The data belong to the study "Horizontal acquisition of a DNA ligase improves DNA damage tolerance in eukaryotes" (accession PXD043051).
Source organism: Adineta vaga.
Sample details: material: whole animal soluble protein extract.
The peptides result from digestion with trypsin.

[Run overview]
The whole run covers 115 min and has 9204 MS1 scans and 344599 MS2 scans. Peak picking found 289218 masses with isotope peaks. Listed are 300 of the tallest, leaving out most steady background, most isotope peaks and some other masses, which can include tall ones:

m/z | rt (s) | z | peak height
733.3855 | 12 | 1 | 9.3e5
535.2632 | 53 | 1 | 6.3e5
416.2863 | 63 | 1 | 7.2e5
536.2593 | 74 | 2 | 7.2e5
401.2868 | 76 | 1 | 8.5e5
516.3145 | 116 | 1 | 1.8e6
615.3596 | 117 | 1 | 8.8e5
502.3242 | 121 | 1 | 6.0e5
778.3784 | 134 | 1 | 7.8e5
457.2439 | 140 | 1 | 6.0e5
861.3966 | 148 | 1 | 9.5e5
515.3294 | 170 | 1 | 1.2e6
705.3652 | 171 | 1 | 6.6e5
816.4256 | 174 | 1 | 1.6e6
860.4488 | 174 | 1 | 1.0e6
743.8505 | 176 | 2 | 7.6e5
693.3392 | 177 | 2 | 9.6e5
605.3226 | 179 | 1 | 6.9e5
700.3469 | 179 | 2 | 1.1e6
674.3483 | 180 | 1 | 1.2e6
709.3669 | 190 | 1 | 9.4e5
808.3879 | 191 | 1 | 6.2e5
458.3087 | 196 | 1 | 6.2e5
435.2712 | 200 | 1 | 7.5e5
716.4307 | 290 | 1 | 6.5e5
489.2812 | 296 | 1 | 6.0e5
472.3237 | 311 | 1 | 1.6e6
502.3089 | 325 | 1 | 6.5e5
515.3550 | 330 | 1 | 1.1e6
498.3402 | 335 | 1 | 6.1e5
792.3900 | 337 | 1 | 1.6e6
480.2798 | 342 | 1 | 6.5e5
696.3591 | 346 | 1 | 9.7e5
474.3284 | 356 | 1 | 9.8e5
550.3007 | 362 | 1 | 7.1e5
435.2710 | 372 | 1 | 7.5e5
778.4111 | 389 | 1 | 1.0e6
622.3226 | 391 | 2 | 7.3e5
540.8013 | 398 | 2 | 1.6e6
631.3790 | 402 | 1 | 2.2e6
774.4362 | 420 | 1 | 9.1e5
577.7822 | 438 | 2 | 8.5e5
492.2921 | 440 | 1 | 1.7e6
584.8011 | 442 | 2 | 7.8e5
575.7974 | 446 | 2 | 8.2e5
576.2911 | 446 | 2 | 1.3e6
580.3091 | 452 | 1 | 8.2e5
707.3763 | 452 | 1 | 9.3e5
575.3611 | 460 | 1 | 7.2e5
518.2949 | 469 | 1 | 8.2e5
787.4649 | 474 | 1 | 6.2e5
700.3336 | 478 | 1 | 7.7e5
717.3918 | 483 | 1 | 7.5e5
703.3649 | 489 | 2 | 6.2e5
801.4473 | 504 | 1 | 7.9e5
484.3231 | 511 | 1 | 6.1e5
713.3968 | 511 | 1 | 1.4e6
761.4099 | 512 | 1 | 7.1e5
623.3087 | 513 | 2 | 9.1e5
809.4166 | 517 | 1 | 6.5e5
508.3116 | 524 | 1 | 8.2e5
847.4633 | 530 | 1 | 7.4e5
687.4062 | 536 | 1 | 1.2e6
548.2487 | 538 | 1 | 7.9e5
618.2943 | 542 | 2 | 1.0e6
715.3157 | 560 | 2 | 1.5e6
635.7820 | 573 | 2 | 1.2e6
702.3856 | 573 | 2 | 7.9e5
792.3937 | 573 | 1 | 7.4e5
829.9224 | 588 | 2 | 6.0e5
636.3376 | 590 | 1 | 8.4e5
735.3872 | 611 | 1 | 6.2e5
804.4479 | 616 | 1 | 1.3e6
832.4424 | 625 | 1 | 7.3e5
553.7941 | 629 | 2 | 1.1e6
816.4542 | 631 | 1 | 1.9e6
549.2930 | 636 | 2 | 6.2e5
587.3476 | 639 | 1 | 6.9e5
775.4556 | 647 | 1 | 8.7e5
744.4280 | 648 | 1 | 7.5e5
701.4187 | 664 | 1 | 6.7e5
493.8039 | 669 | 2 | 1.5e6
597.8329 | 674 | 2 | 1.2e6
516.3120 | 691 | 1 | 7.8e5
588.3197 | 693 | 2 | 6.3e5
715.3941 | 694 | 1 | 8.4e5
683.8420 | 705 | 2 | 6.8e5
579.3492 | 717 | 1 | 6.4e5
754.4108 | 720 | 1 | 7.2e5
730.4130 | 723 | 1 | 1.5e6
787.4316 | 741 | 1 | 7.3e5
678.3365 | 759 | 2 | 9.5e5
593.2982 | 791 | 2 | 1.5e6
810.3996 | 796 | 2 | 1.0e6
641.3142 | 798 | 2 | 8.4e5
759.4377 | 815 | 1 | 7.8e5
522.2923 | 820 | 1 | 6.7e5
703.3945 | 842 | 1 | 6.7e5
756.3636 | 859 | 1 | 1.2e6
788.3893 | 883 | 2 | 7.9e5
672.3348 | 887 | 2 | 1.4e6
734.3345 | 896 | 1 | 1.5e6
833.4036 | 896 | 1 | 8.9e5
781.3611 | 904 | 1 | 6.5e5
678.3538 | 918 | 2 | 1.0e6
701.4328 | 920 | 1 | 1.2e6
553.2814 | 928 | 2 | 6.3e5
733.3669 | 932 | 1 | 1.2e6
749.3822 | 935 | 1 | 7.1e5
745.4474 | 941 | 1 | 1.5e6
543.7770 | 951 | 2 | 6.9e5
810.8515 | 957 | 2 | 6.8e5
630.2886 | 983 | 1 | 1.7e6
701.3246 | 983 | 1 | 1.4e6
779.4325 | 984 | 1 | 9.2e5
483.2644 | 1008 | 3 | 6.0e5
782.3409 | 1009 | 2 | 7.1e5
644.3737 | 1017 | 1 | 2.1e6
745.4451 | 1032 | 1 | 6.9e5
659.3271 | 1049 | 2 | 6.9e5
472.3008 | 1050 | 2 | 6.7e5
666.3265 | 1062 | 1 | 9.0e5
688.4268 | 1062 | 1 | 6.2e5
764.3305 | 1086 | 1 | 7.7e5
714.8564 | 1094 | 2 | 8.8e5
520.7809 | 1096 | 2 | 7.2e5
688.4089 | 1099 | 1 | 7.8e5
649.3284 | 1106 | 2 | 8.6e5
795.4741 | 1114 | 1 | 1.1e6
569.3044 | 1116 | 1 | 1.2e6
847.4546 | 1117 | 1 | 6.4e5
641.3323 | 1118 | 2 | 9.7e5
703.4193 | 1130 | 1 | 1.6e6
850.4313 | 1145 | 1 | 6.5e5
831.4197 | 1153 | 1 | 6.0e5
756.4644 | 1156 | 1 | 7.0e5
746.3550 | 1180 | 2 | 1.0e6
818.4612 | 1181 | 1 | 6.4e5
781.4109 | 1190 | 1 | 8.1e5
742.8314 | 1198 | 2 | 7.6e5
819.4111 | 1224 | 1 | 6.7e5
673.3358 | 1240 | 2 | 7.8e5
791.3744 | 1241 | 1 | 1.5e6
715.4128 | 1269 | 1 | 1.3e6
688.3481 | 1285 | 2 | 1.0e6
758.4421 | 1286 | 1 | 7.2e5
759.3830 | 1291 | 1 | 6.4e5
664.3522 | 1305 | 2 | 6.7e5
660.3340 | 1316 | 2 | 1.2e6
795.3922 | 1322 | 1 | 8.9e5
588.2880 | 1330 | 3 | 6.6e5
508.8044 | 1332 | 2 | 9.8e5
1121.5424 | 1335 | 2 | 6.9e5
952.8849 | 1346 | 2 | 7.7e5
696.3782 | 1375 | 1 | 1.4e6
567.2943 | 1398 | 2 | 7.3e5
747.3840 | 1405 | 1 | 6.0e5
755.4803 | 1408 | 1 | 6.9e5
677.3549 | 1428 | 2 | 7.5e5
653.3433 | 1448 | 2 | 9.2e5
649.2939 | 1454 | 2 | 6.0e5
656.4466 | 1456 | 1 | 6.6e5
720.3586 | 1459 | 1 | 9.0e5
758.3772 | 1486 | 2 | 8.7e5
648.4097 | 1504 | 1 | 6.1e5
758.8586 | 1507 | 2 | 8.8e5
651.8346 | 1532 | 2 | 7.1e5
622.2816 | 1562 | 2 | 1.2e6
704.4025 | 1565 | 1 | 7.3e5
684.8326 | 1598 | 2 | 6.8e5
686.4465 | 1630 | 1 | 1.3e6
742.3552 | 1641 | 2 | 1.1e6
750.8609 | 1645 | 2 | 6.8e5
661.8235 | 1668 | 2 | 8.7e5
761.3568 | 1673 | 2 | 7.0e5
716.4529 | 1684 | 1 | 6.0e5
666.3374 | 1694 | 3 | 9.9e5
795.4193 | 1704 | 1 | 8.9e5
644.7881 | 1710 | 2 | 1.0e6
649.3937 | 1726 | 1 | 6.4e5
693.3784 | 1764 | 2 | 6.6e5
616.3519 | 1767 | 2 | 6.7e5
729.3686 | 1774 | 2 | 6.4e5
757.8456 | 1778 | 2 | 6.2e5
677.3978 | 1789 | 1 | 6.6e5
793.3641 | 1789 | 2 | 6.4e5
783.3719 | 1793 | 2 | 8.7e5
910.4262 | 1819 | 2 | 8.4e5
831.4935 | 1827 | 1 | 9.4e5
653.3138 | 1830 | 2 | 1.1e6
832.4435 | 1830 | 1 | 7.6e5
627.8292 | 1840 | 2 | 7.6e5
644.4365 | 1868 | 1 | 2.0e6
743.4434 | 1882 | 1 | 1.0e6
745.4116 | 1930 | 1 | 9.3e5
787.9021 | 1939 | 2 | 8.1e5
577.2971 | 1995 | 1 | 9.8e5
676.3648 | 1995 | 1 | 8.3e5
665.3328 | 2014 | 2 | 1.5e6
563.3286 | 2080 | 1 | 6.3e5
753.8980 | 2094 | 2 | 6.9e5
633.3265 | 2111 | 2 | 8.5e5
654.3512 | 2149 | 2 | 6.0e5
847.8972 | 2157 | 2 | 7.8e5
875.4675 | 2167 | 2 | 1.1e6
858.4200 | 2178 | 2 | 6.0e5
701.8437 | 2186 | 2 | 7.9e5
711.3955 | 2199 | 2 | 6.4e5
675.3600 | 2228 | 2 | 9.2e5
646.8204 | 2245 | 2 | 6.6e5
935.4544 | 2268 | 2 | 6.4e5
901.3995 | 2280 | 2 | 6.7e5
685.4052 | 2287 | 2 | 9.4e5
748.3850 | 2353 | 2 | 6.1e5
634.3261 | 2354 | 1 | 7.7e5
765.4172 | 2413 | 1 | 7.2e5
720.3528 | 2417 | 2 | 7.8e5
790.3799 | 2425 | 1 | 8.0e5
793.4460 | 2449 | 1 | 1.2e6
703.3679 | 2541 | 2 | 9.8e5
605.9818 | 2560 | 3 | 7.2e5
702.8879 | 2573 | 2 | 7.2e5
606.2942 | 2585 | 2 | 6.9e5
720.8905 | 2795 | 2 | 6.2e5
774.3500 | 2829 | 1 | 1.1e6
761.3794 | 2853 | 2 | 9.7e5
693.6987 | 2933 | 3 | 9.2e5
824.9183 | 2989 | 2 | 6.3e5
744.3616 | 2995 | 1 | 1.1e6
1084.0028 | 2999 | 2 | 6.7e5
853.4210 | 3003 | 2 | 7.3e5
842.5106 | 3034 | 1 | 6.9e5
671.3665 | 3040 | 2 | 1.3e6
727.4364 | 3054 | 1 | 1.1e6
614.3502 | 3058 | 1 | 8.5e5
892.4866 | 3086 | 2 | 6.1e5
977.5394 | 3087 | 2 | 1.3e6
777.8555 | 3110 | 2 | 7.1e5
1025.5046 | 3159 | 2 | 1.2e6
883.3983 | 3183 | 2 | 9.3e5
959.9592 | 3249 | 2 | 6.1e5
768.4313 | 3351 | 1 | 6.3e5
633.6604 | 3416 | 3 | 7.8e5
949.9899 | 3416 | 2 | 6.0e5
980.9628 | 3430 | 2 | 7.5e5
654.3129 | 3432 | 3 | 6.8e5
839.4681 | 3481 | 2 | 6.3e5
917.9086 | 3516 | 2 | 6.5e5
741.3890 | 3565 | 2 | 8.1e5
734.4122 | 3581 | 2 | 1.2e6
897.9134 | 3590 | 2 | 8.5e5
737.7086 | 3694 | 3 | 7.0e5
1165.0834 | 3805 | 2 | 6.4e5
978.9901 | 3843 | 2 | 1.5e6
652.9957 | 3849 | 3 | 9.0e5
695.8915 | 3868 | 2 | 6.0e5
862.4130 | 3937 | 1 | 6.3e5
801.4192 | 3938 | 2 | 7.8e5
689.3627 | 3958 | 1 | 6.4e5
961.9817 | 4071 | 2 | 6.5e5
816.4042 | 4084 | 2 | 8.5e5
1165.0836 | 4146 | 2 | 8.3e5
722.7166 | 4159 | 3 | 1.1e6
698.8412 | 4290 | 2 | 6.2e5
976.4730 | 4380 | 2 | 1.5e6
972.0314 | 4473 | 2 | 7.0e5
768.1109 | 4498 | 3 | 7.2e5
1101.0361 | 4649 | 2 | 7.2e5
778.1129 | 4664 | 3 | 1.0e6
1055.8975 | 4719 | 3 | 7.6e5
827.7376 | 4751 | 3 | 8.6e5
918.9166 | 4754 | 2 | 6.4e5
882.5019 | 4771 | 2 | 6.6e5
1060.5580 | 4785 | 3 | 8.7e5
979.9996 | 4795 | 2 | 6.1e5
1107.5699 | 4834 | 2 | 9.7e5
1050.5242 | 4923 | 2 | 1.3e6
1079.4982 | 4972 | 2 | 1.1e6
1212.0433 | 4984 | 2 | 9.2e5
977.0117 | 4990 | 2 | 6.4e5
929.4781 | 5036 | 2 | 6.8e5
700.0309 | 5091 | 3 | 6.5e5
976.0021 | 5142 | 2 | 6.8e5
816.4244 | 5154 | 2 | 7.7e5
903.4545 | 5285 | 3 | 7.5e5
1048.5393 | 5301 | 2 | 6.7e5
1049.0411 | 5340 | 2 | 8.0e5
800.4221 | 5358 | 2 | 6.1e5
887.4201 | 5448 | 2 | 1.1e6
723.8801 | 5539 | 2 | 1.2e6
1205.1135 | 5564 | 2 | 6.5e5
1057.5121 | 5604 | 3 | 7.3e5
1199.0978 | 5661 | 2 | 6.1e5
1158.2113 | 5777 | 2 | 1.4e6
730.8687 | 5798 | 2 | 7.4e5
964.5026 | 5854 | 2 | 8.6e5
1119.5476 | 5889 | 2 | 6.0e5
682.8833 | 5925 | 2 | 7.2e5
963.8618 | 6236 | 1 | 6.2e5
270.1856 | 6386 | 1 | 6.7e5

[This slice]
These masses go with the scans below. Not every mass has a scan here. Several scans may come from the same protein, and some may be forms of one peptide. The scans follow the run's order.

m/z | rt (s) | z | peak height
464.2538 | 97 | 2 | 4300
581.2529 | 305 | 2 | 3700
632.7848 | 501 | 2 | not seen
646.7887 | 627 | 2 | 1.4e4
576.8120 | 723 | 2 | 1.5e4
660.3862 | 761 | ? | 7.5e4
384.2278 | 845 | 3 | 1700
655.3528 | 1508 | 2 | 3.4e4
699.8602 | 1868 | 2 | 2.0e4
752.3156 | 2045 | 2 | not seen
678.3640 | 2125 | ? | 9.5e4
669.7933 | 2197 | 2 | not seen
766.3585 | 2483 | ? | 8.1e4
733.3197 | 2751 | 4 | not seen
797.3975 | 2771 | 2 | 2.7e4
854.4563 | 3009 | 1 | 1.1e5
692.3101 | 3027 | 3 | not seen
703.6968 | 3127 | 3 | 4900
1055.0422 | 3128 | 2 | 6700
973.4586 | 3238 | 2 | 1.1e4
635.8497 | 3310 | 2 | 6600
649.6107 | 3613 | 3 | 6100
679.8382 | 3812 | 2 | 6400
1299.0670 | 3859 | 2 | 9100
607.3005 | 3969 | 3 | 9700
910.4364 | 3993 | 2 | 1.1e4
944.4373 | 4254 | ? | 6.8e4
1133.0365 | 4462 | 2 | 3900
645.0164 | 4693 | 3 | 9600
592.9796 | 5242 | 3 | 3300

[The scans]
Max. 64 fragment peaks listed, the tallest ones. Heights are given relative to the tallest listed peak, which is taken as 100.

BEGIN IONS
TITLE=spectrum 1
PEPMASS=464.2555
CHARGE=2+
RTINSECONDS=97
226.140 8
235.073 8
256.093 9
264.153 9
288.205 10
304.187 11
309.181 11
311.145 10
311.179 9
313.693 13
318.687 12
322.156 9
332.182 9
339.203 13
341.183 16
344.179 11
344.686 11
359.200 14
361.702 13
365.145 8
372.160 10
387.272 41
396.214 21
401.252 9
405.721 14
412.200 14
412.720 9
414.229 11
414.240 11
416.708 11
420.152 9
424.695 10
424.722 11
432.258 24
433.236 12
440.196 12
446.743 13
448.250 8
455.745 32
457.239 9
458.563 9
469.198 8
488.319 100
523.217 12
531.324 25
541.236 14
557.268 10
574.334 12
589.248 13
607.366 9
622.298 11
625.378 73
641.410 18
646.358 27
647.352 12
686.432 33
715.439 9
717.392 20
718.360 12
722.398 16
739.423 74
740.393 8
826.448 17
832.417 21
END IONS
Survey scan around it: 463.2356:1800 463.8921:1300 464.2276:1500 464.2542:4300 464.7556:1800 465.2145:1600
Top hit: TSNHTVIR (confidence 99%)
Matched peaks: 288.21 (y2) | 387.27 (y3) | 488.32 (y4) | 625.38 (y5) | 739.42 (y6) | 826.45 (y7) | 440.20 (b4) | 541.24 (b5) | 607.37 (y5-H2O) | 304.19 (y5-H2O^2+) | 722.40 (y6-NH3) | 361.70 (y6-NH3^2+) | 622.30 (b6-H2O) | 455.75 (p-NH3^2+)

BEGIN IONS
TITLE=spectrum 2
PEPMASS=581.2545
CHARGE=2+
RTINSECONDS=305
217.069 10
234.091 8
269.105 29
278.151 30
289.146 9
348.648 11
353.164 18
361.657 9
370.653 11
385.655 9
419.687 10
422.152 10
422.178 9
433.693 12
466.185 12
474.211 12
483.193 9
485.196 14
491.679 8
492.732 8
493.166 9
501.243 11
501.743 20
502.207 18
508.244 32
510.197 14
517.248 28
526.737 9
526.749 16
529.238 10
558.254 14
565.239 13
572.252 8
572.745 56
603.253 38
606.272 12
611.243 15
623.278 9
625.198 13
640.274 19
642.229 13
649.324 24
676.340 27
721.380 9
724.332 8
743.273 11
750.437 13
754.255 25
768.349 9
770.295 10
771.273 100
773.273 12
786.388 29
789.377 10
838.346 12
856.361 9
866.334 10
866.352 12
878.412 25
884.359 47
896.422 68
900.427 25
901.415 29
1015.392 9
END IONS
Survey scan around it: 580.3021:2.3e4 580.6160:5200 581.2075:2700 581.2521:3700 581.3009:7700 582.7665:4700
Top hit: C[Carbamidomethyl]TNHEELMK (confidence 99%)
Matched peaks: 278.15 (y2) | 649.32 (y5) | 786.39 (y6) | 900.43 (y7) | 501.24 (y8^2+) | 642.23 (b5) | 771.27 (b6) | 884.36 (b7) | 1015.39 (b8) | 492.73 (y8-NH3^2+) | 625.20 (b5-NH3) | 754.26 (b6-NH3) | 866.35 (b7-H2O) | 234.09 (a2) | 856.36 (a7) | 572.25 (p-H2O^2+) | 572.75 (p-NH3^2+) | 510.20 (int NHEE)

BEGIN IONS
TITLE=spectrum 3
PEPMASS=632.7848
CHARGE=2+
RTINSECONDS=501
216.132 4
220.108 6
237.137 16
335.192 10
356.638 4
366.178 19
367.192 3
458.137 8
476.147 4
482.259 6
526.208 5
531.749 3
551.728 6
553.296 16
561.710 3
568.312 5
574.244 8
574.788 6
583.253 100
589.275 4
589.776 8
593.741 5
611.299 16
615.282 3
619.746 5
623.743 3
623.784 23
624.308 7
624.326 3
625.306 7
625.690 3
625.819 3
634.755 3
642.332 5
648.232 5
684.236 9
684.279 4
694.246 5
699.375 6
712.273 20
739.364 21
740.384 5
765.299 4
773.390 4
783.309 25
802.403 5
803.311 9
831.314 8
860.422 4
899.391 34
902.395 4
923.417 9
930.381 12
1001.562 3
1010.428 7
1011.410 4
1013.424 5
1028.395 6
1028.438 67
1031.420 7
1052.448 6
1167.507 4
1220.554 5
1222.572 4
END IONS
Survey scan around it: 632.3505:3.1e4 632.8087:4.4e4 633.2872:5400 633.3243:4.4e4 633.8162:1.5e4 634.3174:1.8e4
Top hit: VHEC[Carbamidomethyl]GEAFTSK (confidence 99%)
Matched peaks: 335.19 (y3) | 482.26 (y4) | 553.30 (y5) | 739.36 (y7) | 899.39 (y8) | 1028.44 (y9) | 583.25 (y10^2+) | 237.14 (b2) | 366.18 (b3) | 526.21 (b4) | 712.27 (b6) | 356.64 (b6^2+) | 783.31 (b7) | 930.38 (b8) | 1031.42 (b9) | 216.13 (y2-H2O) | 1010.43 (y9-H2O) | 1011.41 (y9-NH3) | 574.24 (y10-H2O^2+) | 765.30 (b7-H2O) | 1013.42 (b9-H2O) | 684.28 (a6) | 623.78 (p-H2O^2+) | 476.15 (int EC[Carbamidomethyl]GE)

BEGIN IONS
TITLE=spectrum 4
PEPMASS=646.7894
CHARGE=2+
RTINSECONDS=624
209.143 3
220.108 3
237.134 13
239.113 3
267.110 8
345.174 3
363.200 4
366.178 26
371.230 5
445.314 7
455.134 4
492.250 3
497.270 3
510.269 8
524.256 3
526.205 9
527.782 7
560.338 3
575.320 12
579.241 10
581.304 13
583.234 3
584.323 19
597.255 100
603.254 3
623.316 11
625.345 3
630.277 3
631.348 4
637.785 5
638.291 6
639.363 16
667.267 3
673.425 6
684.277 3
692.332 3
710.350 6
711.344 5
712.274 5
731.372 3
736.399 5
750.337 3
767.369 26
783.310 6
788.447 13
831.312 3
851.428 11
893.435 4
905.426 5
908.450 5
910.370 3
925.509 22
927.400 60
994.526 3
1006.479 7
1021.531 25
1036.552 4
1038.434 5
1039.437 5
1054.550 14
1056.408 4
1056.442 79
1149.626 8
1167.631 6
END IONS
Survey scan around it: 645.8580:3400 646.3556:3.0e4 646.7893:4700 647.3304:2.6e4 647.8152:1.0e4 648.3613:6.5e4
Top hit: VHEC[Carbamidomethyl]GEAFTSR (confidence 99%)
Matched peaks: 363.20 (y3) | 510.27 (y4) | 581.30 (y5) | 710.35 (y6) | 767.37 (y7) | 927.40 (y8) | 1056.44 (y9) | 597.26 (y10^2+) | 237.13 (b2) | 366.18 (b3) | 526.21 (b4) | 583.23 (b5) | 712.27 (b6) | 783.31 (b7) | 692.33 (y6-H2O) | 750.34 (y7-NH3) | 910.37 (y8-NH3) | 1038.43 (y9-H2O) | 209.14 (a2) | 684.28 (a6) | 637.79 (p-H2O^2+) | 239.11 (int HE-CO) | 267.11 (int HE) | 638.29 (p-H2O^2+ M+1) | 1039.44 (y9-H2O M+1)

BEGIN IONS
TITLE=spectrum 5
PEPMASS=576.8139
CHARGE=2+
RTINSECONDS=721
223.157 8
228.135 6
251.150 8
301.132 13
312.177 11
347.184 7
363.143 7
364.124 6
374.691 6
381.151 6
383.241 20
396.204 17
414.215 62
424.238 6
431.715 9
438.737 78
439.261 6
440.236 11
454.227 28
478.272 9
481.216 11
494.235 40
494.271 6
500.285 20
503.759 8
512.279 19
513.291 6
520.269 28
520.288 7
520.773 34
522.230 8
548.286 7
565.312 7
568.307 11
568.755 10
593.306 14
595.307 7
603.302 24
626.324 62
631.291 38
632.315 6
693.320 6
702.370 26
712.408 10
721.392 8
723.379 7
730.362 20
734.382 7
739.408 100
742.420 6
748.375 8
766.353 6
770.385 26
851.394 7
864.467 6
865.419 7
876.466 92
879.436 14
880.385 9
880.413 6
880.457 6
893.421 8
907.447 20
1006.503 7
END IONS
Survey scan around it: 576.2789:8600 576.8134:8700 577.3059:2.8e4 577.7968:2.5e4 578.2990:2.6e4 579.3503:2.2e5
Top hit: LYHLNEHVK (confidence 99%)
Matched peaks: 383.24 (y3) | 512.28 (y4) | 626.32 (y5) | 739.41 (y6) | 876.47 (y7) | 438.74 (y7^2+) | 520.27 (y8^2+) | 414.22 (b3) | 770.39 (b6) | 907.45 (b7) | 454.23 (b7^2+) | 1006.50 (b8) | 503.76 (b8^2+) | 494.27 (y4-H2O) | 721.39 (y6-H2O) | 396.20 (b3-H2O) | 568.31 (p-NH3^2+) | 223.16 (int HL-CO) | 228.14 (int LN) | 251.15 (int HL) | 301.13 (int YH) | 363.14 (int NEH-H2O) | 381.15 (int NEH) | 494.24 (int HLNE) | 520.77 (y8^2+ M+1)

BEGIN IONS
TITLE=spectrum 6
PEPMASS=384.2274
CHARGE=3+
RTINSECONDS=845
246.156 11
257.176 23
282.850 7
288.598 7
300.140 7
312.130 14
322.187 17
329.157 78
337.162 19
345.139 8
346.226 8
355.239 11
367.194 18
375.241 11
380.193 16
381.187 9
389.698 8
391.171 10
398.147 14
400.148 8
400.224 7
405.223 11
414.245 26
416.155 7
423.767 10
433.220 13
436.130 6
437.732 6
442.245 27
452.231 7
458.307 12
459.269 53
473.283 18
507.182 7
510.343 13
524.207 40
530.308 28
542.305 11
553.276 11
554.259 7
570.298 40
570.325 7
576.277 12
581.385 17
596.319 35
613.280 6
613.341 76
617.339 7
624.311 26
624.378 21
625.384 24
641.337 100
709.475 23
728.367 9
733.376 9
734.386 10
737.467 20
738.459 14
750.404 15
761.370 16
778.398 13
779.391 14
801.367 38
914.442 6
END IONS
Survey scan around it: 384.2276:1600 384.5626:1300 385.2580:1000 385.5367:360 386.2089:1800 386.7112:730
Top hit: RGDLQAHILK (confidence 99%)
Matched peaks: 510.34 (y4) | 581.39 (y5) | 329.16 (b3) | 442.25 (b4) | 570.30 (b5) | 641.34 (b6) | 778.40 (b7) | 389.70 (b7^2+) | 312.13 (b3-NH3) | 553.28 (b5-NH3) | 624.31 (b6-NH3) | 761.37 (b7-NH3) | 381.19 (b7-NH3^2+) | 437.73 (b8-NH3^2+) | 414.25 (a4) | 542.31 (a5) | 613.34 (a6) | 750.40 (a7) | 322.19 (int AHI) | 337.16 (int QAH)

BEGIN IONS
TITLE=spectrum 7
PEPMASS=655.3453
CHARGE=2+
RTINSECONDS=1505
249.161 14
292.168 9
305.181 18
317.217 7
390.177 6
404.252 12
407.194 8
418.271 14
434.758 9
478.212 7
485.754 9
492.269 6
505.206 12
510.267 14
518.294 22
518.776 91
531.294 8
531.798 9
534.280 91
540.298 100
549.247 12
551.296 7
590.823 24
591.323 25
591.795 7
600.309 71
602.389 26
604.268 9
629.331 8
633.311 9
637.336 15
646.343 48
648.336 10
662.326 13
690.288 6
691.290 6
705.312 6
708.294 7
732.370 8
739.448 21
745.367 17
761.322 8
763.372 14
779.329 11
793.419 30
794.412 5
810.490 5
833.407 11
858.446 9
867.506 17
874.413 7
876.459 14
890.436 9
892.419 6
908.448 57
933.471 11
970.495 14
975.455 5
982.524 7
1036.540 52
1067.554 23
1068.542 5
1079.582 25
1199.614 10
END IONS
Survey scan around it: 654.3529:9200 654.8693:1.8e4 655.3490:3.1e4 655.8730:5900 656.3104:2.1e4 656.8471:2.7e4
Top hit: ETPDGAHAITIGK (confidence 99%)
Matched peaks: 317.22 (y3) | 418.27 (y4) | 602.39 (y6) | 739.45 (y7) | 810.49 (y8) | 867.51 (y9) | 982.52 (y10) | 1079.58 (y11) | 540.30 (y11^2+) | 590.82 (y12^2+) | 708.29 (b7) | 779.33 (b8) | 390.18 (b8^2+) | 892.42 (b9) | 531.29 (y11-H2O^2+) | 690.29 (b7-H2O) | 761.32 (b8-H2O) | 874.41 (b9-H2O) | 975.46 (b10-H2O) | 646.34 (p-H2O^2+) | 549.25 (int PDGAHA) | 531.80 (y11-H2O^2+ M+1) | 591.32 (y12^2+ M+1)

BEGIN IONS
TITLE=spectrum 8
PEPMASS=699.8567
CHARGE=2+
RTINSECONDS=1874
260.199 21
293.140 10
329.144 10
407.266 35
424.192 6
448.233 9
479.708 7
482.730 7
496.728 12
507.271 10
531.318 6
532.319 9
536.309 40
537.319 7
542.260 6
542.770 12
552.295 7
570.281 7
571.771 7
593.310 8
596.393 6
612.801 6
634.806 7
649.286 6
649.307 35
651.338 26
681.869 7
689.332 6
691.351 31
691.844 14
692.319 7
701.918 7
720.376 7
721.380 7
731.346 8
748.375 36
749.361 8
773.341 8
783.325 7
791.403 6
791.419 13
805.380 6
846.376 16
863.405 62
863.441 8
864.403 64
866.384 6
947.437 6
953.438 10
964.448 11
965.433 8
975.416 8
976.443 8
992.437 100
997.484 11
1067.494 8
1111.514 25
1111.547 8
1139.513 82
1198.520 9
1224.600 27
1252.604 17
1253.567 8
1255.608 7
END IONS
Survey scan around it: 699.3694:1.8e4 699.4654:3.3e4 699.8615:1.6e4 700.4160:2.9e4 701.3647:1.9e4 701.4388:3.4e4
Top hit: RYQSNVDEFIK (confidence 99%)
Matched peaks: 260.20 (y2) | 407.27 (y3) | 536.31 (y4) | 651.34 (y5) | 448.23 (b3) | 649.31 (b5) | 748.38 (b6) | 863.41 (b7) | 992.44 (b8) | 496.73 (b8^2+) | 1139.51 (b9) | 1252.60 (b10) | 1224.60 (y10-H2O) | 612.80 (y10-H2O^2+) | 731.35 (b6-NH3) | 846.38 (b7-NH3) | 975.42 (b8-NH3) | 720.38 (a6) | 964.45 (a8) | 1111.51 (a9) | 691.35 (p-NH3^2+) | 329.14 (int NVD) | 864.40 (b7 M+1)

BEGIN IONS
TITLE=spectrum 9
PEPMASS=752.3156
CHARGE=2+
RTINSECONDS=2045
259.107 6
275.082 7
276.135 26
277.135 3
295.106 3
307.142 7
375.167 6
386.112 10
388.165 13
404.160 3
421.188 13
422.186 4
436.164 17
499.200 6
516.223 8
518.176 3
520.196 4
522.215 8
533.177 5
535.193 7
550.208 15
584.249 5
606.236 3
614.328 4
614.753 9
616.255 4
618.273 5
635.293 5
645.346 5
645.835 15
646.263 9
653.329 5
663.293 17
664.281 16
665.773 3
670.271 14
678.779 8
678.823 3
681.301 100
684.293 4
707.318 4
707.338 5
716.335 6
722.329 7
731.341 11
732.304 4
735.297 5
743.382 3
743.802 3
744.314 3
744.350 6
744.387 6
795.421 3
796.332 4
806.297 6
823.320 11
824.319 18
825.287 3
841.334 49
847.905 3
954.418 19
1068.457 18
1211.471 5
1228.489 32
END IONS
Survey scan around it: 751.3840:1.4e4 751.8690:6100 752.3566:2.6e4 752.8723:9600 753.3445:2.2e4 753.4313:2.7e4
Top hit: FQC[Carbamidomethyl]NLC[Carbamidomethyl]PYNC[Carbamidomethyl]K (confidence 99%)
Matched peaks: 307.14 (y2) | 421.19 (y3) | 584.25 (y4) | 681.30 (y5) | 841.33 (y6) | 954.42 (y7) | 1068.46 (y8) | 1228.49 (y9) | 614.75 (y9^2+) | 678.78 (y10^2+) | 276.14 (b2) | 436.16 (b3) | 550.21 (b4) | 663.29 (b5) | 823.32 (b6) | 404.16 (y3-NH3) | 664.28 (y5-NH3) | 824.32 (y6-NH3) | 1211.47 (y9-NH3) | 606.24 (y9-NH3^2+) | 670.27 (y10-NH3^2+) | 259.11 (b2-NH3) | 533.18 (b4-NH3) | 646.26 (b5-NH3) | 806.30 (b6-NH3) | 522.22 (a4) | 635.29 (a5) | 743.80 (p-NH3^2+) | 275.08 (int C[Carbamidomethyl]N) | 375.17 (int PYN) | 388.17 (int C[Carbamidomethyl]NL) | 516.22 (int QC[Carbamidomethyl]NL) | 535.19 (int C[Carbamidomethyl]PYN)

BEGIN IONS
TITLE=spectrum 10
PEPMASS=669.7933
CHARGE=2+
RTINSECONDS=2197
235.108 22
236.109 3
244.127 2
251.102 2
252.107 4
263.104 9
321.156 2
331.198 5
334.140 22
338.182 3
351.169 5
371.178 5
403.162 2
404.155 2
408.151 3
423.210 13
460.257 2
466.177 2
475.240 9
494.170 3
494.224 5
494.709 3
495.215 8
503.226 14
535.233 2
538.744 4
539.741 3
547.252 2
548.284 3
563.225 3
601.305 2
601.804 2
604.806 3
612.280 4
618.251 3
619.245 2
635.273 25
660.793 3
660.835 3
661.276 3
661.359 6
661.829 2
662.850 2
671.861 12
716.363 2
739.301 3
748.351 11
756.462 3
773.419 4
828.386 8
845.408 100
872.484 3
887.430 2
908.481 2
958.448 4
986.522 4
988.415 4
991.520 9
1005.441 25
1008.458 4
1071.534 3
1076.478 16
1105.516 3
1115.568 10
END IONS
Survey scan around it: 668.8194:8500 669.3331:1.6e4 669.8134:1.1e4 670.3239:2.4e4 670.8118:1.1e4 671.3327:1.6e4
Top hit: DFAC[Carbamidomethyl]PLC[Carbamidomethyl]HYR (confidence 99%)
Matched peaks: 338.18 (y2) | 475.24 (y3) | 635.27 (y4) | 748.35 (y5) | 845.41 (y6) | 423.21 (y6^2+) | 1005.44 (y7) | 503.23 (y7^2+) | 1076.48 (y8) | 538.74 (y8^2+) | 612.28 (y9^2+) | 263.10 (b2) | 334.14 (b3) | 494.17 (b4) | 321.16 (y2-NH3) | 618.25 (y4-NH3) | 828.39 (y6-NH3) | 988.42 (y7-NH3) | 494.71 (y7-NH3^2+) | 235.11 (a2) | 466.18 (a4) | 660.79 (p-H2O^2+) | 661.28 (p-NH3^2+) | 371.18 (int C[Carbamidomethyl]PL)

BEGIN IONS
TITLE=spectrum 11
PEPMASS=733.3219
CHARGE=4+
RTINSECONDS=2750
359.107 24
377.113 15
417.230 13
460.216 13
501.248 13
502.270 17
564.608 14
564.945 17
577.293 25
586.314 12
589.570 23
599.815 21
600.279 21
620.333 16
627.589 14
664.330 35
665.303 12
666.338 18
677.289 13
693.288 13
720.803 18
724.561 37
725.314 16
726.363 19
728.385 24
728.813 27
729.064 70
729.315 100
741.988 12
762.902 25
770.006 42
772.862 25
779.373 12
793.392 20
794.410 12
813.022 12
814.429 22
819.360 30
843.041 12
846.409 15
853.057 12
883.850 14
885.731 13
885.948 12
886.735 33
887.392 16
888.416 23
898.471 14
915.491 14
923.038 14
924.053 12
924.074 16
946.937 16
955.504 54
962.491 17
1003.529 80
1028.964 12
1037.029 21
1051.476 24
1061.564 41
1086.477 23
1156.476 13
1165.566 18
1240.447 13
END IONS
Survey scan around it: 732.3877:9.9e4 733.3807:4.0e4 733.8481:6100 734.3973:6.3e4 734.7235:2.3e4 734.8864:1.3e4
Top hit: C[Carbamidomethyl]DTVFHDYSDFQNHIYSHSSQTNK (confidence 90%)
Matched peaks: 577.29 (y5) | 664.33 (y6) | 888.42 (y8) | 1051.48 (y9) | 946.94 (y16^2+) | 770.01 (y19^3+) | 885.73 (y22^3+) | 924.07 (y23^3+) | 377.11 (b3) | 1240.45 (b10) | 883.85 (b14^2+) | 589.57 (b14^3+) | 359.11 (b3-H2O) | 728.81 (p-H2O^4+) | 729.06 (p-NH3^4+) | 501.25 (int HIYS) | 729.32 (p-NH3^4+ M+1)

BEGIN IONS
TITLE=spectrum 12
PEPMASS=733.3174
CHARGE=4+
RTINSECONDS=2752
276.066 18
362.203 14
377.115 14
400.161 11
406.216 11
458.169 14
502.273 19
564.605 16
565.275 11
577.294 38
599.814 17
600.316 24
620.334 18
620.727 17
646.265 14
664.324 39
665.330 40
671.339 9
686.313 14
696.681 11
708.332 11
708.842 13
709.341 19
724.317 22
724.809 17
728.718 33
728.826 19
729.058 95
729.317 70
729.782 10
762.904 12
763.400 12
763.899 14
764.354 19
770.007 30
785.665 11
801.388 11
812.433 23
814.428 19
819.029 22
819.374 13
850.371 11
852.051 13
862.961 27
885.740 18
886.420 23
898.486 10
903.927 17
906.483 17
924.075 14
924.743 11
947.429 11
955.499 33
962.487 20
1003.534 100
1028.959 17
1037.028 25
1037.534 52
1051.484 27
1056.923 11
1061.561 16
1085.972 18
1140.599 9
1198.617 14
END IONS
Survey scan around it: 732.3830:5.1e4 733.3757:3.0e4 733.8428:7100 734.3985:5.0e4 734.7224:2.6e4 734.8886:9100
Same precursor as scan 11 and at about the same time. Shared peaks include scan 11's b3, y5, y6, y9, y19^3+, y22^3+ and y23^3+.
Top hit: C[Carbamidomethyl]DTVFHDYSDFQNHIYSHSSQTNK (confidence 99%)
Matched peaks: 362.20 (y3) | 577.29 (y5) | 664.32 (y6) | 801.39 (y7) | 1051.48 (y9) | 708.33 (y12^2+) | 1085.97 (y18^2+) | 724.32 (y18^3+) | 770.01 (y19^3+) | 819.03 (y20^3+) | 852.05 (y21^3+) | 885.74 (y22^3+) | 924.08 (y23^3+) | 276.07 (b2) | 377.12 (b3) | 620.73 (b10^2+) | 458.17 (b4-H2O) | 1056.92 (b17-NH3^2+) | 728.83 (p-H2O^4+) | 729.06 (p-NH3^4+) | 400.16 (int FHD)

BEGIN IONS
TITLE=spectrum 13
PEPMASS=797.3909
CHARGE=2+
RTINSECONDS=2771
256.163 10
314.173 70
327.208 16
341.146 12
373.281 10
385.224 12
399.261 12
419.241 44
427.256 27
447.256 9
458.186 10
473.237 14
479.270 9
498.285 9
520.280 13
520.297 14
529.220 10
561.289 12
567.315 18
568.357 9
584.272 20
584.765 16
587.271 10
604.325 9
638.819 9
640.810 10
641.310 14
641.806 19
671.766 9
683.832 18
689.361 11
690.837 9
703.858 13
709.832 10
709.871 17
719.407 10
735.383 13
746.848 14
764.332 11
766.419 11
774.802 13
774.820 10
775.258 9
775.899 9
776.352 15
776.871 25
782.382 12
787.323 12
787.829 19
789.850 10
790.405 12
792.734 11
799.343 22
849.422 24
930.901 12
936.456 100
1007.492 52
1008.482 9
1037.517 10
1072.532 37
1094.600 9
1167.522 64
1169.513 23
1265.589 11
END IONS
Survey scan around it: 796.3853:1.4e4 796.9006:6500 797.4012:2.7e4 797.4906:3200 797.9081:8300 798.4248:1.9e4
Top hit: AELIC[Carbamidomethyl]ASNNTTPFR (confidence 99%)
Matched peaks: 419.24 (y3) | 735.38 (y6) | 849.42 (y7) | 936.46 (y8) | 1007.49 (y9) | 1167.52 (y10) | 584.27 (y10^2+) | 640.81 (y11^2+) | 314.17 (b3) | 427.26 (b4) | 399.26 (a4) | 641.31 (y11^2+ M+1) | 641.81 (y11^2+ M+2)

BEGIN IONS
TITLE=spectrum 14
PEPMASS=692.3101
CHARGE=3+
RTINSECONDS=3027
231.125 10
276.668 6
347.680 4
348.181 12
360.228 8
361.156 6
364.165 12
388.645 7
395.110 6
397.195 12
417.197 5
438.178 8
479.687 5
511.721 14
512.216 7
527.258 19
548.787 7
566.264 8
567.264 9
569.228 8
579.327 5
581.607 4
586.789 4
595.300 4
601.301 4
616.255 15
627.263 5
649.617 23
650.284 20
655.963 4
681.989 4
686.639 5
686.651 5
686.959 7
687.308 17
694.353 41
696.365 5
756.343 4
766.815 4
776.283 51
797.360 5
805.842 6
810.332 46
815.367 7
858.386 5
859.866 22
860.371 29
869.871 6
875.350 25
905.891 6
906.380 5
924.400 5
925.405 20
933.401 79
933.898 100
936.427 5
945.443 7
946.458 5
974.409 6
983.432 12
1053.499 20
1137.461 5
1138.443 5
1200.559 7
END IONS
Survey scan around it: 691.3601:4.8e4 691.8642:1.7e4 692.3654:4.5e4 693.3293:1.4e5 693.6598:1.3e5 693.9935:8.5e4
Top hit: KHAELDPFDFVC[Carbamidomethyl]DHC[Carbamidomethyl]GK (confidence 99%)
Matched peaks: 364.17 (y3) | 616.26 (y5) | 776.28 (y6) | 388.65 (y6^2+) | 875.35 (y7) | 438.18 (y7^2+) | 511.72 (y8^2+) | 1137.46 (y9) | 569.23 (y9^2+) | 869.87 (y14^2+) | 579.33 (b5) | 694.35 (b6) | 347.68 (b6^2+) | 1053.50 (b9) | 527.26 (b9^2+) | 1200.56 (b10) | 686.64 (p-NH3^3+)

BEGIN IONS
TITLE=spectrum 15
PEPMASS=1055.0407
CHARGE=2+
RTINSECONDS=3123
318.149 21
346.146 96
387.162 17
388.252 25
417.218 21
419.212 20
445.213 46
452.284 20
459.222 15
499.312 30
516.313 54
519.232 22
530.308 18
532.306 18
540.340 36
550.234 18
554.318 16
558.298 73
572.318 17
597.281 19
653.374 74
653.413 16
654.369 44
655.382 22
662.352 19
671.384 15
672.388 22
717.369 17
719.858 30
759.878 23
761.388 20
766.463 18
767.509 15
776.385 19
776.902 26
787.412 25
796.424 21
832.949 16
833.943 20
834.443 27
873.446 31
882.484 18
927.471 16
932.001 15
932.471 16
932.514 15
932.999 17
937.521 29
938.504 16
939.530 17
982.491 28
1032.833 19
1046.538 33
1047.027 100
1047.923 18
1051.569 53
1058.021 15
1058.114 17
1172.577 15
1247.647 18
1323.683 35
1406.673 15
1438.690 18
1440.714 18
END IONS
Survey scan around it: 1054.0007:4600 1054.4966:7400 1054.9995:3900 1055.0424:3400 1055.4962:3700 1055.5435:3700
Top hit: MDVVILDSANNGNIHQQIK (confidence 99%)
Matched peaks: 388.25 (y3) | 516.31 (y4) | 653.37 (y5) | 766.46 (y6) | 937.52 (y8) | 1051.57 (y9) | 1323.68 (y12) | 662.35 (y12^2+) | 1438.69 (y13) | 719.86 (y13^2+) | 776.39 (y14^2+) | 832.95 (y15^2+) | 882.48 (y16^2+) | 932.00 (y17^2+) | 346.15 (b3) | 445.21 (b4) | 558.30 (b5) | 671.38 (b6) | 873.45 (b8) | 1172.58 (b11) | 318.15 (a3) | 417.22 (a4) | 1046.54 (p-NH3^2+) | 387.16 (int SANN)

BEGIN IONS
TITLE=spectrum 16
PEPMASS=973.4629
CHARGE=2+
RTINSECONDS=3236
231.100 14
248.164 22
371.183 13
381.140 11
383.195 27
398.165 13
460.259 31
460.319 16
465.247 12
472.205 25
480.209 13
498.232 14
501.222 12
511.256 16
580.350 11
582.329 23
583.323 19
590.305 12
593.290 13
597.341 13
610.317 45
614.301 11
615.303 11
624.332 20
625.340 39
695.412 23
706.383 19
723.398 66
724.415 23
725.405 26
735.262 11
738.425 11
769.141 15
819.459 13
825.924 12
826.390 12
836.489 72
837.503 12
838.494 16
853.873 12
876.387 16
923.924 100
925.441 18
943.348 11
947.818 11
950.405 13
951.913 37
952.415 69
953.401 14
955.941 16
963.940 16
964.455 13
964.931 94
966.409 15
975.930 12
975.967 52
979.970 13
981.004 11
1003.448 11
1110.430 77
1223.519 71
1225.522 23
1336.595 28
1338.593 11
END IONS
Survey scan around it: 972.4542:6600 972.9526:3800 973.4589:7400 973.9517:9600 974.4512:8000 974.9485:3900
Top hit: VPGENLLIC[Carbamidomethyl]C[Carbamidomethyl]SNEGEVR (confidence 90%)
Matched peaks: 460.26 (y4) | 950.41 (y8) | 1110.43 (y9) | 1223.52 (y10) | 1336.60 (y11) | 923.92 (y16^2+) | 383.20 (b4) | 610.32 (b6) | 723.40 (b7) | 836.49 (b8) | 480.21 (b5-NH3) | 593.29 (b6-NH3) | 706.38 (b7-NH3) | 819.46 (b8-NH3) | 582.33 (a6) | 695.41 (a7) | 964.46 (p-H2O^2+) | 964.93 (p-NH3^2+) | 398.17 (int PGEN) | 624.33 (int PGENLL)

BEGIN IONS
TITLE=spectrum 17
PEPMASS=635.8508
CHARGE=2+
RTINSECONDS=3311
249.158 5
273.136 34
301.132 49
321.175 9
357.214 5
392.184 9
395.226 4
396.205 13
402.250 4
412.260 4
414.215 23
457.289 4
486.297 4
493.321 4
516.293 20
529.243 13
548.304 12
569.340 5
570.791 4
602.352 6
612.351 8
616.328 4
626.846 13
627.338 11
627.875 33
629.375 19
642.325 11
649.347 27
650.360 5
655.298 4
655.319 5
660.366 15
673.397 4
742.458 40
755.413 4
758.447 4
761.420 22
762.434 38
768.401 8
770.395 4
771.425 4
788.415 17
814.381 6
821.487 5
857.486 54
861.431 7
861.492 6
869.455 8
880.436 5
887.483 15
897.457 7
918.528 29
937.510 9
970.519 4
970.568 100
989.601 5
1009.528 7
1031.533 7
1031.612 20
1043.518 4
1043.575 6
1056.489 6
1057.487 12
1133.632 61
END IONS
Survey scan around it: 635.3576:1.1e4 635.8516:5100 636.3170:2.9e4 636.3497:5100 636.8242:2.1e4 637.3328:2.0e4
Top hit: HYIDLLNLNR (confidence 50%); alternatively HYLDLLNLNR (confidence 50%)
Matched peaks for the first candidate: 402.25 (y3) | 516.29 (y4) | 629.38 (y5) | 742.46 (y6) | 857.49 (y7) | 970.57 (y8) | 1133.63 (y9) | 301.13 (b2) | 414.22 (b3) | 529.24 (b4) | 642.33 (b5) | 755.41 (b6) | 869.46 (b7) | 612.35 (y5-NH3) | 396.21 (b3-H2O) | 273.14 (a2) | 626.85 (p-H2O^2+) | 627.34 (p-NH3^2+) | 392.18 (int YID)

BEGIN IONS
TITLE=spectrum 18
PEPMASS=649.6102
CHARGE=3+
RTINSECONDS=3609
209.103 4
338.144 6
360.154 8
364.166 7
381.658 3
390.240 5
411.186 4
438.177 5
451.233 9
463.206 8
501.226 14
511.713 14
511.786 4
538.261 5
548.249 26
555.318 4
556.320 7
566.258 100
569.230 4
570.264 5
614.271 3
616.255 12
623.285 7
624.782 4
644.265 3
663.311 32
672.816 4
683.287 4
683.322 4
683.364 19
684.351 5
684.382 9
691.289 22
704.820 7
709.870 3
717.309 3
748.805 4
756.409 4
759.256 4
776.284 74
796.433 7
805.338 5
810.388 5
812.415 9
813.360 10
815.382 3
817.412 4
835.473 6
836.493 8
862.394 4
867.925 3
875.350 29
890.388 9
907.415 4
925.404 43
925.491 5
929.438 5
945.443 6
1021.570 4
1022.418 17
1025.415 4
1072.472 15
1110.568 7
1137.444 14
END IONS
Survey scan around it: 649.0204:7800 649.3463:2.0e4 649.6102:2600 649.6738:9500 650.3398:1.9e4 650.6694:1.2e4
Against scan 14, this peptide measures about 128.10 Da lighter. Shared peaks include scan 14's y3, y5, y6, y7, y7^2+, y8^2+, y9 and y9^2+. Shifted by that mass, divided by the ion's charge: that scan's b5 to 451.23 (b4 here), b6 to 566.26 (b5 here), b9 to 925.40 (b8 here), b9^2+ to 463.21 (b8^2+ here), b10 to 1072.47 (b9 here).
Top hit: HAELDPFDFVC[Carbamidomethyl]DHC[Carbamidomethyl]GK (confidence 99%)
Matched peaks: 364.17 (y3) | 501.23 (y4) | 616.26 (y5) | 776.28 (y6) | 875.35 (y7) | 438.18 (y7^2+) | 1022.42 (y8) | 511.71 (y8^2+) | 1137.44 (y9) | 569.23 (y9^2+) | 691.29 (y11^2+) | 748.81 (y12^2+) | 805.34 (y13^2+) | 209.10 (b2) | 338.14 (b3) | 451.23 (b4) | 566.26 (b5) | 663.31 (b6) | 810.39 (b7) | 925.40 (b8) | 463.21 (b8^2+) | 1072.47 (b9) | 759.26 (y6-NH3) | 548.25 (b5-H2O) | 538.26 (a5) | 360.15 (int DPF)

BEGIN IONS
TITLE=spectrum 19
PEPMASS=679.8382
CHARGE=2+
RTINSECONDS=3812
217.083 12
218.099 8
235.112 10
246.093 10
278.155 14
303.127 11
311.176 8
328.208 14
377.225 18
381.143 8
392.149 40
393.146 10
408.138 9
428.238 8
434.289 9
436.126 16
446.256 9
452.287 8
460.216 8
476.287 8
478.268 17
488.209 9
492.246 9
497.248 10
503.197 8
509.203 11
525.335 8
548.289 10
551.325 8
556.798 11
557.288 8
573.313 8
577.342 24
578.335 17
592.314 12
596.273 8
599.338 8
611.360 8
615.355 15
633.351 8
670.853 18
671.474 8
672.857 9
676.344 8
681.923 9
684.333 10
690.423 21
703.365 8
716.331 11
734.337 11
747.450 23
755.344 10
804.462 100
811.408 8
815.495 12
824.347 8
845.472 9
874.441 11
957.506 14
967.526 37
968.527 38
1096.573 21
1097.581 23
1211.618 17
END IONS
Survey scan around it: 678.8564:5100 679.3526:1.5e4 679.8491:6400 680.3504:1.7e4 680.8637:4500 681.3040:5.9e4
Top hit: FDEYGGLVTVMK (confidence 99%)
Matched peaks: 278.16 (y2) | 377.23 (y3) | 478.27 (y4) | 577.34 (y5) | 690.42 (y6) | 747.45 (y7) | 804.46 (y8) | 967.53 (y9) | 1096.57 (y10) | 1211.62 (y11) | 392.15 (b3) | 235.11 (a2) | 968.53 (y9 M+1) | 1097.58 (y10 M+1)

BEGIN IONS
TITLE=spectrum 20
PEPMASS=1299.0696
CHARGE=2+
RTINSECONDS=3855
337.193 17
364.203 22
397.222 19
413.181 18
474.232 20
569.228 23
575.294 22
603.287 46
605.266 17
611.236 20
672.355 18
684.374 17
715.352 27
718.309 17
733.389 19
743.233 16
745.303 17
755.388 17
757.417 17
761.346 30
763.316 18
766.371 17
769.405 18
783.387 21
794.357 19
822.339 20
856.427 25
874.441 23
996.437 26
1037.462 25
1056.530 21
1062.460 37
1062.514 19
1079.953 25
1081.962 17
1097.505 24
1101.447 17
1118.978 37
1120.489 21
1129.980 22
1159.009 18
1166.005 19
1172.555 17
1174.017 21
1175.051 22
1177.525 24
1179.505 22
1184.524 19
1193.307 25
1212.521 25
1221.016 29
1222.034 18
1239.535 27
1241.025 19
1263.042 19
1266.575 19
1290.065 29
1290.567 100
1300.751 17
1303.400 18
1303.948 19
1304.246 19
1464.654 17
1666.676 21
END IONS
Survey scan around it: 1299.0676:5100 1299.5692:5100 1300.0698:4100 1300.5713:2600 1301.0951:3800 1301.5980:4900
Top hit: none found

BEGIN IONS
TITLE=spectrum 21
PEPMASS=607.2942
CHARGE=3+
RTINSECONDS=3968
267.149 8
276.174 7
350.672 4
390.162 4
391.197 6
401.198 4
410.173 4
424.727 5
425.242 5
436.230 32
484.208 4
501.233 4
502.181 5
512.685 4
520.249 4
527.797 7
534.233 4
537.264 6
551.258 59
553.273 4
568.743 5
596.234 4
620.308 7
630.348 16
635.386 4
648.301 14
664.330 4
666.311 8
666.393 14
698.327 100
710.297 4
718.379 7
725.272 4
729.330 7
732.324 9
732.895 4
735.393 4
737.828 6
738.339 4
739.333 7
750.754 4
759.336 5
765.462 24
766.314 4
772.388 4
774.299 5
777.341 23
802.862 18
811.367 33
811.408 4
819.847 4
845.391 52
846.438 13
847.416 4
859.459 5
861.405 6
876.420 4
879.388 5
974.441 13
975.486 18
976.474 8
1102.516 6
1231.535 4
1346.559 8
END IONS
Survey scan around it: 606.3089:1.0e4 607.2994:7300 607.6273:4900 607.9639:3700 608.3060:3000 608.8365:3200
Top hit: VVFKDEQEFFDFNR (confidence 99%)
Matched peaks: 436.23 (y3) | 551.26 (y4) | 698.33 (y5) | 845.39 (y6) | 974.44 (y7) | 1231.54 (y9) | 1346.56 (y10) | 737.83 (y11^2+) | 811.37 (y12^2+) | 718.38 (b6) | 846.44 (b7) | 975.49 (b8) | 534.23 (y4-NH3) | 729.33 (y11-NH3^2+) | 802.86 (y12-NH3^2+) | 553.27 (b9-NH3^2+) | 391.20 (int FKD) | 410.17 (int FFD) | 501.23 (int KDEQ) | 502.18 (int DEQE)

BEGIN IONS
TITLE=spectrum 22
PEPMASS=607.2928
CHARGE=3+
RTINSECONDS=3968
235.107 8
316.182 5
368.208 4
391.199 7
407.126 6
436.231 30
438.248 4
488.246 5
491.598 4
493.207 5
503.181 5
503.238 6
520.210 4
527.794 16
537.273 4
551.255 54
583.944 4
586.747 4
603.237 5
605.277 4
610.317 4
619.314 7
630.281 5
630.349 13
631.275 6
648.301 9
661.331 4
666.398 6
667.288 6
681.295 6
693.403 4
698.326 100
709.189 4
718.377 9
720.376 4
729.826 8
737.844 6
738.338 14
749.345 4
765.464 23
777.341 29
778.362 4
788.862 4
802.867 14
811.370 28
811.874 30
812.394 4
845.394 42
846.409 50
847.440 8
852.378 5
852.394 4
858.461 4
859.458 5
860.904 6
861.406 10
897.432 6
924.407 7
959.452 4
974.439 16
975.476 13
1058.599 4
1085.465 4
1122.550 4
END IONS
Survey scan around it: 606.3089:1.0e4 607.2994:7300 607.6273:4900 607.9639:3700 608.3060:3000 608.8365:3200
The same precursor as scan 21 and at about the same time. Recurring here: that scan's b6, b8, y3, y4, y5, y6, y7 and y12^2+.
Top hit: VVFKDEQEFFDFNR (confidence 99%)
Matched peaks: 436.23 (y3) | 551.26 (y4) | 698.33 (y5) | 845.39 (y6) | 974.44 (y7) | 811.37 (y12^2+) | 860.90 (y13^2+) | 718.38 (b6) | 975.48 (b8) | 488.25 (b8^2+) | 1122.55 (b9) | 681.30 (y5-NH3) | 1085.47 (y8-NH3) | 852.39 (y13-NH3^2+) | 391.20 (int FKD) | 811.87 (y12^2+ M+1) | 861.41 (y13^2+ M+1)

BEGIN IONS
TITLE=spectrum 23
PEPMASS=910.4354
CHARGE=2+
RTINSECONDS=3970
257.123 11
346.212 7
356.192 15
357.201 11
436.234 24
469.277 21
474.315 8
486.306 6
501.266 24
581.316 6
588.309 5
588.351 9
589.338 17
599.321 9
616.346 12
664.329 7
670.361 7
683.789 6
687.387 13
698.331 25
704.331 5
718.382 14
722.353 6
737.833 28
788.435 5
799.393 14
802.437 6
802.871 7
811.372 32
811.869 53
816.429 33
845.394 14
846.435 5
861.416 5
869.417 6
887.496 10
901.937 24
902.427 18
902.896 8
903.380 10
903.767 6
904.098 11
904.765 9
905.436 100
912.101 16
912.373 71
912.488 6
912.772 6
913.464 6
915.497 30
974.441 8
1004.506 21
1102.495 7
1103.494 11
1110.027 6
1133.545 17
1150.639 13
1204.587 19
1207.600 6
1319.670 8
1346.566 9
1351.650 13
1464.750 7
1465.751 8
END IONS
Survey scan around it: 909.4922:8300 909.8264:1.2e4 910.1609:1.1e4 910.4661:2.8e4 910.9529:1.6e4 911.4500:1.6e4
The same neutral mass as scan 22, at another charge and at about the same time. Shared peaks include that scan's b6, y3, y5, y6, y7 and y12^2+.
Top hit: VVFKDEQEFFDFNR (confidence 99%)
Matched peaks: 436.23 (y3) | 698.33 (y5) | 845.39 (y6) | 974.44 (y7) | 1102.50 (y8) | 1346.57 (y10) | 737.83 (y11^2+) | 811.37 (y12^2+) | 346.21 (b3) | 474.32 (b4) | 589.34 (b5) | 718.38 (b6) | 846.44 (b7) | 901.94 (p-NH3^2+) | 811.87 (y12^2+ M+1)

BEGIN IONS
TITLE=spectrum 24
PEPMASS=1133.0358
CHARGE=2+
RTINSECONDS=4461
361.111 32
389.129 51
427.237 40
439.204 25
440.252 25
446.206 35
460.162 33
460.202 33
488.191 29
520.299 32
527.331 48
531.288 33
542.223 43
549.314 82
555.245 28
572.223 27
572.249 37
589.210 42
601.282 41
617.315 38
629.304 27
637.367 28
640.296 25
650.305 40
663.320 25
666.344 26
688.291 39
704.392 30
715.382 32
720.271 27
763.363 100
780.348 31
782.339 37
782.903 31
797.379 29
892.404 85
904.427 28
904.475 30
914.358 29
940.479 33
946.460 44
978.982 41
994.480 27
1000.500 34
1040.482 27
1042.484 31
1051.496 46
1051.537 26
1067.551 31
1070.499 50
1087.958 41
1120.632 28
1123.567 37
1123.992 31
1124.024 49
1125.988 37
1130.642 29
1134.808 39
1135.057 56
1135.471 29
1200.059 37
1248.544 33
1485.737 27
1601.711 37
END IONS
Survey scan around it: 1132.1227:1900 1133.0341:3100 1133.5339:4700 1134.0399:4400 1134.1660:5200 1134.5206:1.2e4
Top hit: ADSDVKFEPSFQYSDLFNR (confidence 65%)
Matched peaks: 549.31 (y4) | 1042.48 (y8) | 389.13 (b4) | 763.36 (b7) | 892.40 (b8) | 1601.71 (b14) | 1124.02 (p-H2O^2+)

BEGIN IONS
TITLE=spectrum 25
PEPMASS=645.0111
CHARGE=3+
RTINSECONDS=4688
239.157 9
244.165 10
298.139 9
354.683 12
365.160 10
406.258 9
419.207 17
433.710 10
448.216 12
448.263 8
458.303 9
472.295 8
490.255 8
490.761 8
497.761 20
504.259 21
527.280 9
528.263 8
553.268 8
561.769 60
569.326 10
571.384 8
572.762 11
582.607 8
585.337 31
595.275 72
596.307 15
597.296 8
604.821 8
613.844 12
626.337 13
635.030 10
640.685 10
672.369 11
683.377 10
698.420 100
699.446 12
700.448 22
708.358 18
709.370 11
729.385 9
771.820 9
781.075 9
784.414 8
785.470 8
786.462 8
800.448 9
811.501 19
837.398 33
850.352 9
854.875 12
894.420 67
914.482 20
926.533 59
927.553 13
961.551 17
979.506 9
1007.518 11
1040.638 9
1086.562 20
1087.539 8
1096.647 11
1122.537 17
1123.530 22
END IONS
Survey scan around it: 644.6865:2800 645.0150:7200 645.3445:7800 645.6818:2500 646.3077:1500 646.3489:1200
Top hit: RHWDIEGLDILNNLPK (confidence 99%)
Matched peaks: 244.17 (y2) | 585.34 (y5) | 698.42 (y6) | 811.50 (y7) | 406.26 (y7^2+) | 926.53 (y8) | 1096.65 (y10) | 595.28 (b4) | 298.14 (b4^2+) | 708.36 (b5) | 354.68 (b5^2+) | 837.40 (b6) | 419.21 (b6^2+) | 894.42 (b7) | 1007.52 (b8) | 504.26 (b8^2+) | 1122.54 (b9) | 561.77 (b9^2+) | 604.82 (y11-NH3^2+) | 979.51 (a8)

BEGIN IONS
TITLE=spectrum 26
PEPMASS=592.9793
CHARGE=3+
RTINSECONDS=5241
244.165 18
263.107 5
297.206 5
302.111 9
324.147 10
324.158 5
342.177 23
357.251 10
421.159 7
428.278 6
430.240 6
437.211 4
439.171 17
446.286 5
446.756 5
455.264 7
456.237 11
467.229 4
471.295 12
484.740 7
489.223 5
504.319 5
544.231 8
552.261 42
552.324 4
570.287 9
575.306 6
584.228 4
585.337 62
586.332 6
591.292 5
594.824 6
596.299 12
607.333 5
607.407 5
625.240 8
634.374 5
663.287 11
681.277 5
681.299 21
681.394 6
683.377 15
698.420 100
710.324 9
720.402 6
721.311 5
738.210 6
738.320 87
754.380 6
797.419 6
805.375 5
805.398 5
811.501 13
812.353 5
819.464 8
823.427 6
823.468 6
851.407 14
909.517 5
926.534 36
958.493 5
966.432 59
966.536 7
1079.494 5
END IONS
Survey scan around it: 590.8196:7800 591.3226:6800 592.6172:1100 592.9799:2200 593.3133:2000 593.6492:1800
Compared with scan 25, this peptide measures about 156.10 Da lighter. Recurring here: that scan's y2, y5, y6, y7 and y8. Moved by the same mass: scan 25's b4 to 439.17 (b3 here), b5 to 552.26 (b4 here), b6 to 681.30 (b5 here), b7 to 738.32 (b6 here), b8 to 851.41 (b7 here).
Top hit: HWDIEGLDILNNLPK (confidence 99%)
Matched peaks: 244.17 (y2) | 357.25 (y3) | 471.30 (y4) | 585.34 (y5) | 698.42 (y6) | 811.50 (y7) | 926.53 (y8) | 324.15 (b2) | 439.17 (b3) | 552.26 (b4) | 681.30 (b5) | 738.32 (b6) | 851.41 (b7) | 966.43 (b8) | 681.39 (y6-NH3) | 909.52 (y8-NH3) | 455.26 (y8-NH3^2+) | 421.16 (b3-H2O) | 663.29 (b5-H2O) | 710.32 (a6) | 302.11 (int WD) | 342.18 (int LNN)

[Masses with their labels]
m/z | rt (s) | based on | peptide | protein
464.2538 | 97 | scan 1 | TSNHTVIR | Bardet-Biedl syndrome 2 protein homolog (A0A814U483)
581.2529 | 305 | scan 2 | C[Carbamidomethyl]TNHEELMK | Bardet-Biedl syndrome 2 protein homolog (A0A814U483)
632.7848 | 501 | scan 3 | VHEC[Carbamidomethyl]GEAFTSK | a variant or close relative of C2H2-type domain-containing protein (A0A815M772)
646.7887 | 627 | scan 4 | VHEC[Carbamidomethyl]GEAFTSR | C2H2-type domain-containing protein (A0A815M772)
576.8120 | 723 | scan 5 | LYHLNEHVK | C2H2-type domain-containing protein (A0A815M772)
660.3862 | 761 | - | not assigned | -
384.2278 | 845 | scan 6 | RGDLQAHILK | C2H2-type domain-containing protein (A0A815M772)
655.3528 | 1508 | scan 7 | ETPDGAHAITIGK | a variant or close relative of Bardet-Biedl syndrome 2 protein homolog (A0A814U483)
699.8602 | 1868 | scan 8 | RYQSNVDEFIK | C2H2-type domain-containing protein (A0A815M772)
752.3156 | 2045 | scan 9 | FQC[Carbamidomethyl]NLC[Carbamidomethyl]PYNC[Carbamidomethyl]K | C2H2-type domain-containing protein (A0A815M772)
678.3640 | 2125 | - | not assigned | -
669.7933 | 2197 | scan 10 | DFAC[Carbamidomethyl]PLC[Carbamidomethyl]HYR | C2H2-type domain-containing protein (A0A815M772)
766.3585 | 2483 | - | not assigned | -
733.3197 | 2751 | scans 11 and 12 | C[Carbamidomethyl]DTVFHDYSDFQNHIYSHSSQTNK | C2H2-type domain-containing protein (A0A815M772)
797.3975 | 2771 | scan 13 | AELIC[Carbamidomethyl]ASNNTTPFR | C2H2-type domain-containing protein (A0A815M772)
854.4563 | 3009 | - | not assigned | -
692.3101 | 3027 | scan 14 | KHAELDPFDFVC[Carbamidomethyl]DHC[Carbamidomethyl]GK | C2H2-type domain-containing protein (A0A815M772)
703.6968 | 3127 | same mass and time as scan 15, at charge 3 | MDVVILDSANNGNIHQQIK | C2H2-type domain-containing protein (A0A815M772)
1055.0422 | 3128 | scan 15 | MDVVILDSANNGNIHQQIK | C2H2-type domain-containing protein (A0A815M772)
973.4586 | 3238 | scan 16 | VPGENLLIC[Carbamidomethyl]C[Carbamidomethyl]SNEGEVR | Bardet-Biedl syndrome 2 protein homolog (A0A814U483)
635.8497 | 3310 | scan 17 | HYIDLLNLNR (I or L uncertain) | Bardet-Biedl syndrome 2 protein homolog (A0A814U483)
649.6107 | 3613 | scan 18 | HAELDPFDFVC[Carbamidomethyl]DHC[Carbamidomethyl]GK | C2H2-type domain-containing protein (A0A815M772)
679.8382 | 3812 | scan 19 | FDEYGGLVTVMK | C2H2-type domain-containing protein (A0A815M772)
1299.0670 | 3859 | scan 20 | not assigned | -
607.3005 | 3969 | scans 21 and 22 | VVFKDEQEFFDFNR | C2H2-type domain-containing protein (A0A815M772)
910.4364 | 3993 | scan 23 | VVFKDEQEFFDFNR | C2H2-type domain-containing protein (A0A815M772)
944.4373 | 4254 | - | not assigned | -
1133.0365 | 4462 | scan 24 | ADSDVKFEPSFQYSDLFNR (uncertain) | C2H2-type domain-containing protein (A0A815M772), if the peptide is right
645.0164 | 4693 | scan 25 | RHWDIEGLDILNNLPK | C2H2-type domain-containing protein (A0A815M772)
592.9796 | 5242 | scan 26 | HWDIEGLDILNNLPK | C2H2-type domain-containing protein (A0A815M772)

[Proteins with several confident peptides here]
- Scans 1, 2, 7, 16 and 17: 5 peptides of Bardet-Biedl syndrome 2 protein homolog (EDS130_LOCUS4118, A0A814U483, Adineta ricciae) or of its close relatives.
- Scans 3, 4, 5, 6, 8, 9, 10, 11, 12, 13, 14, 15, 18, 19, 21, 22, 23, 25 and 26: 16 peptides of C2H2-type domain-containing protein (BJG266_LOCUS13099, A0A815M772, Adineta steineri) or of its close relatives. Scan 24 may belong here too.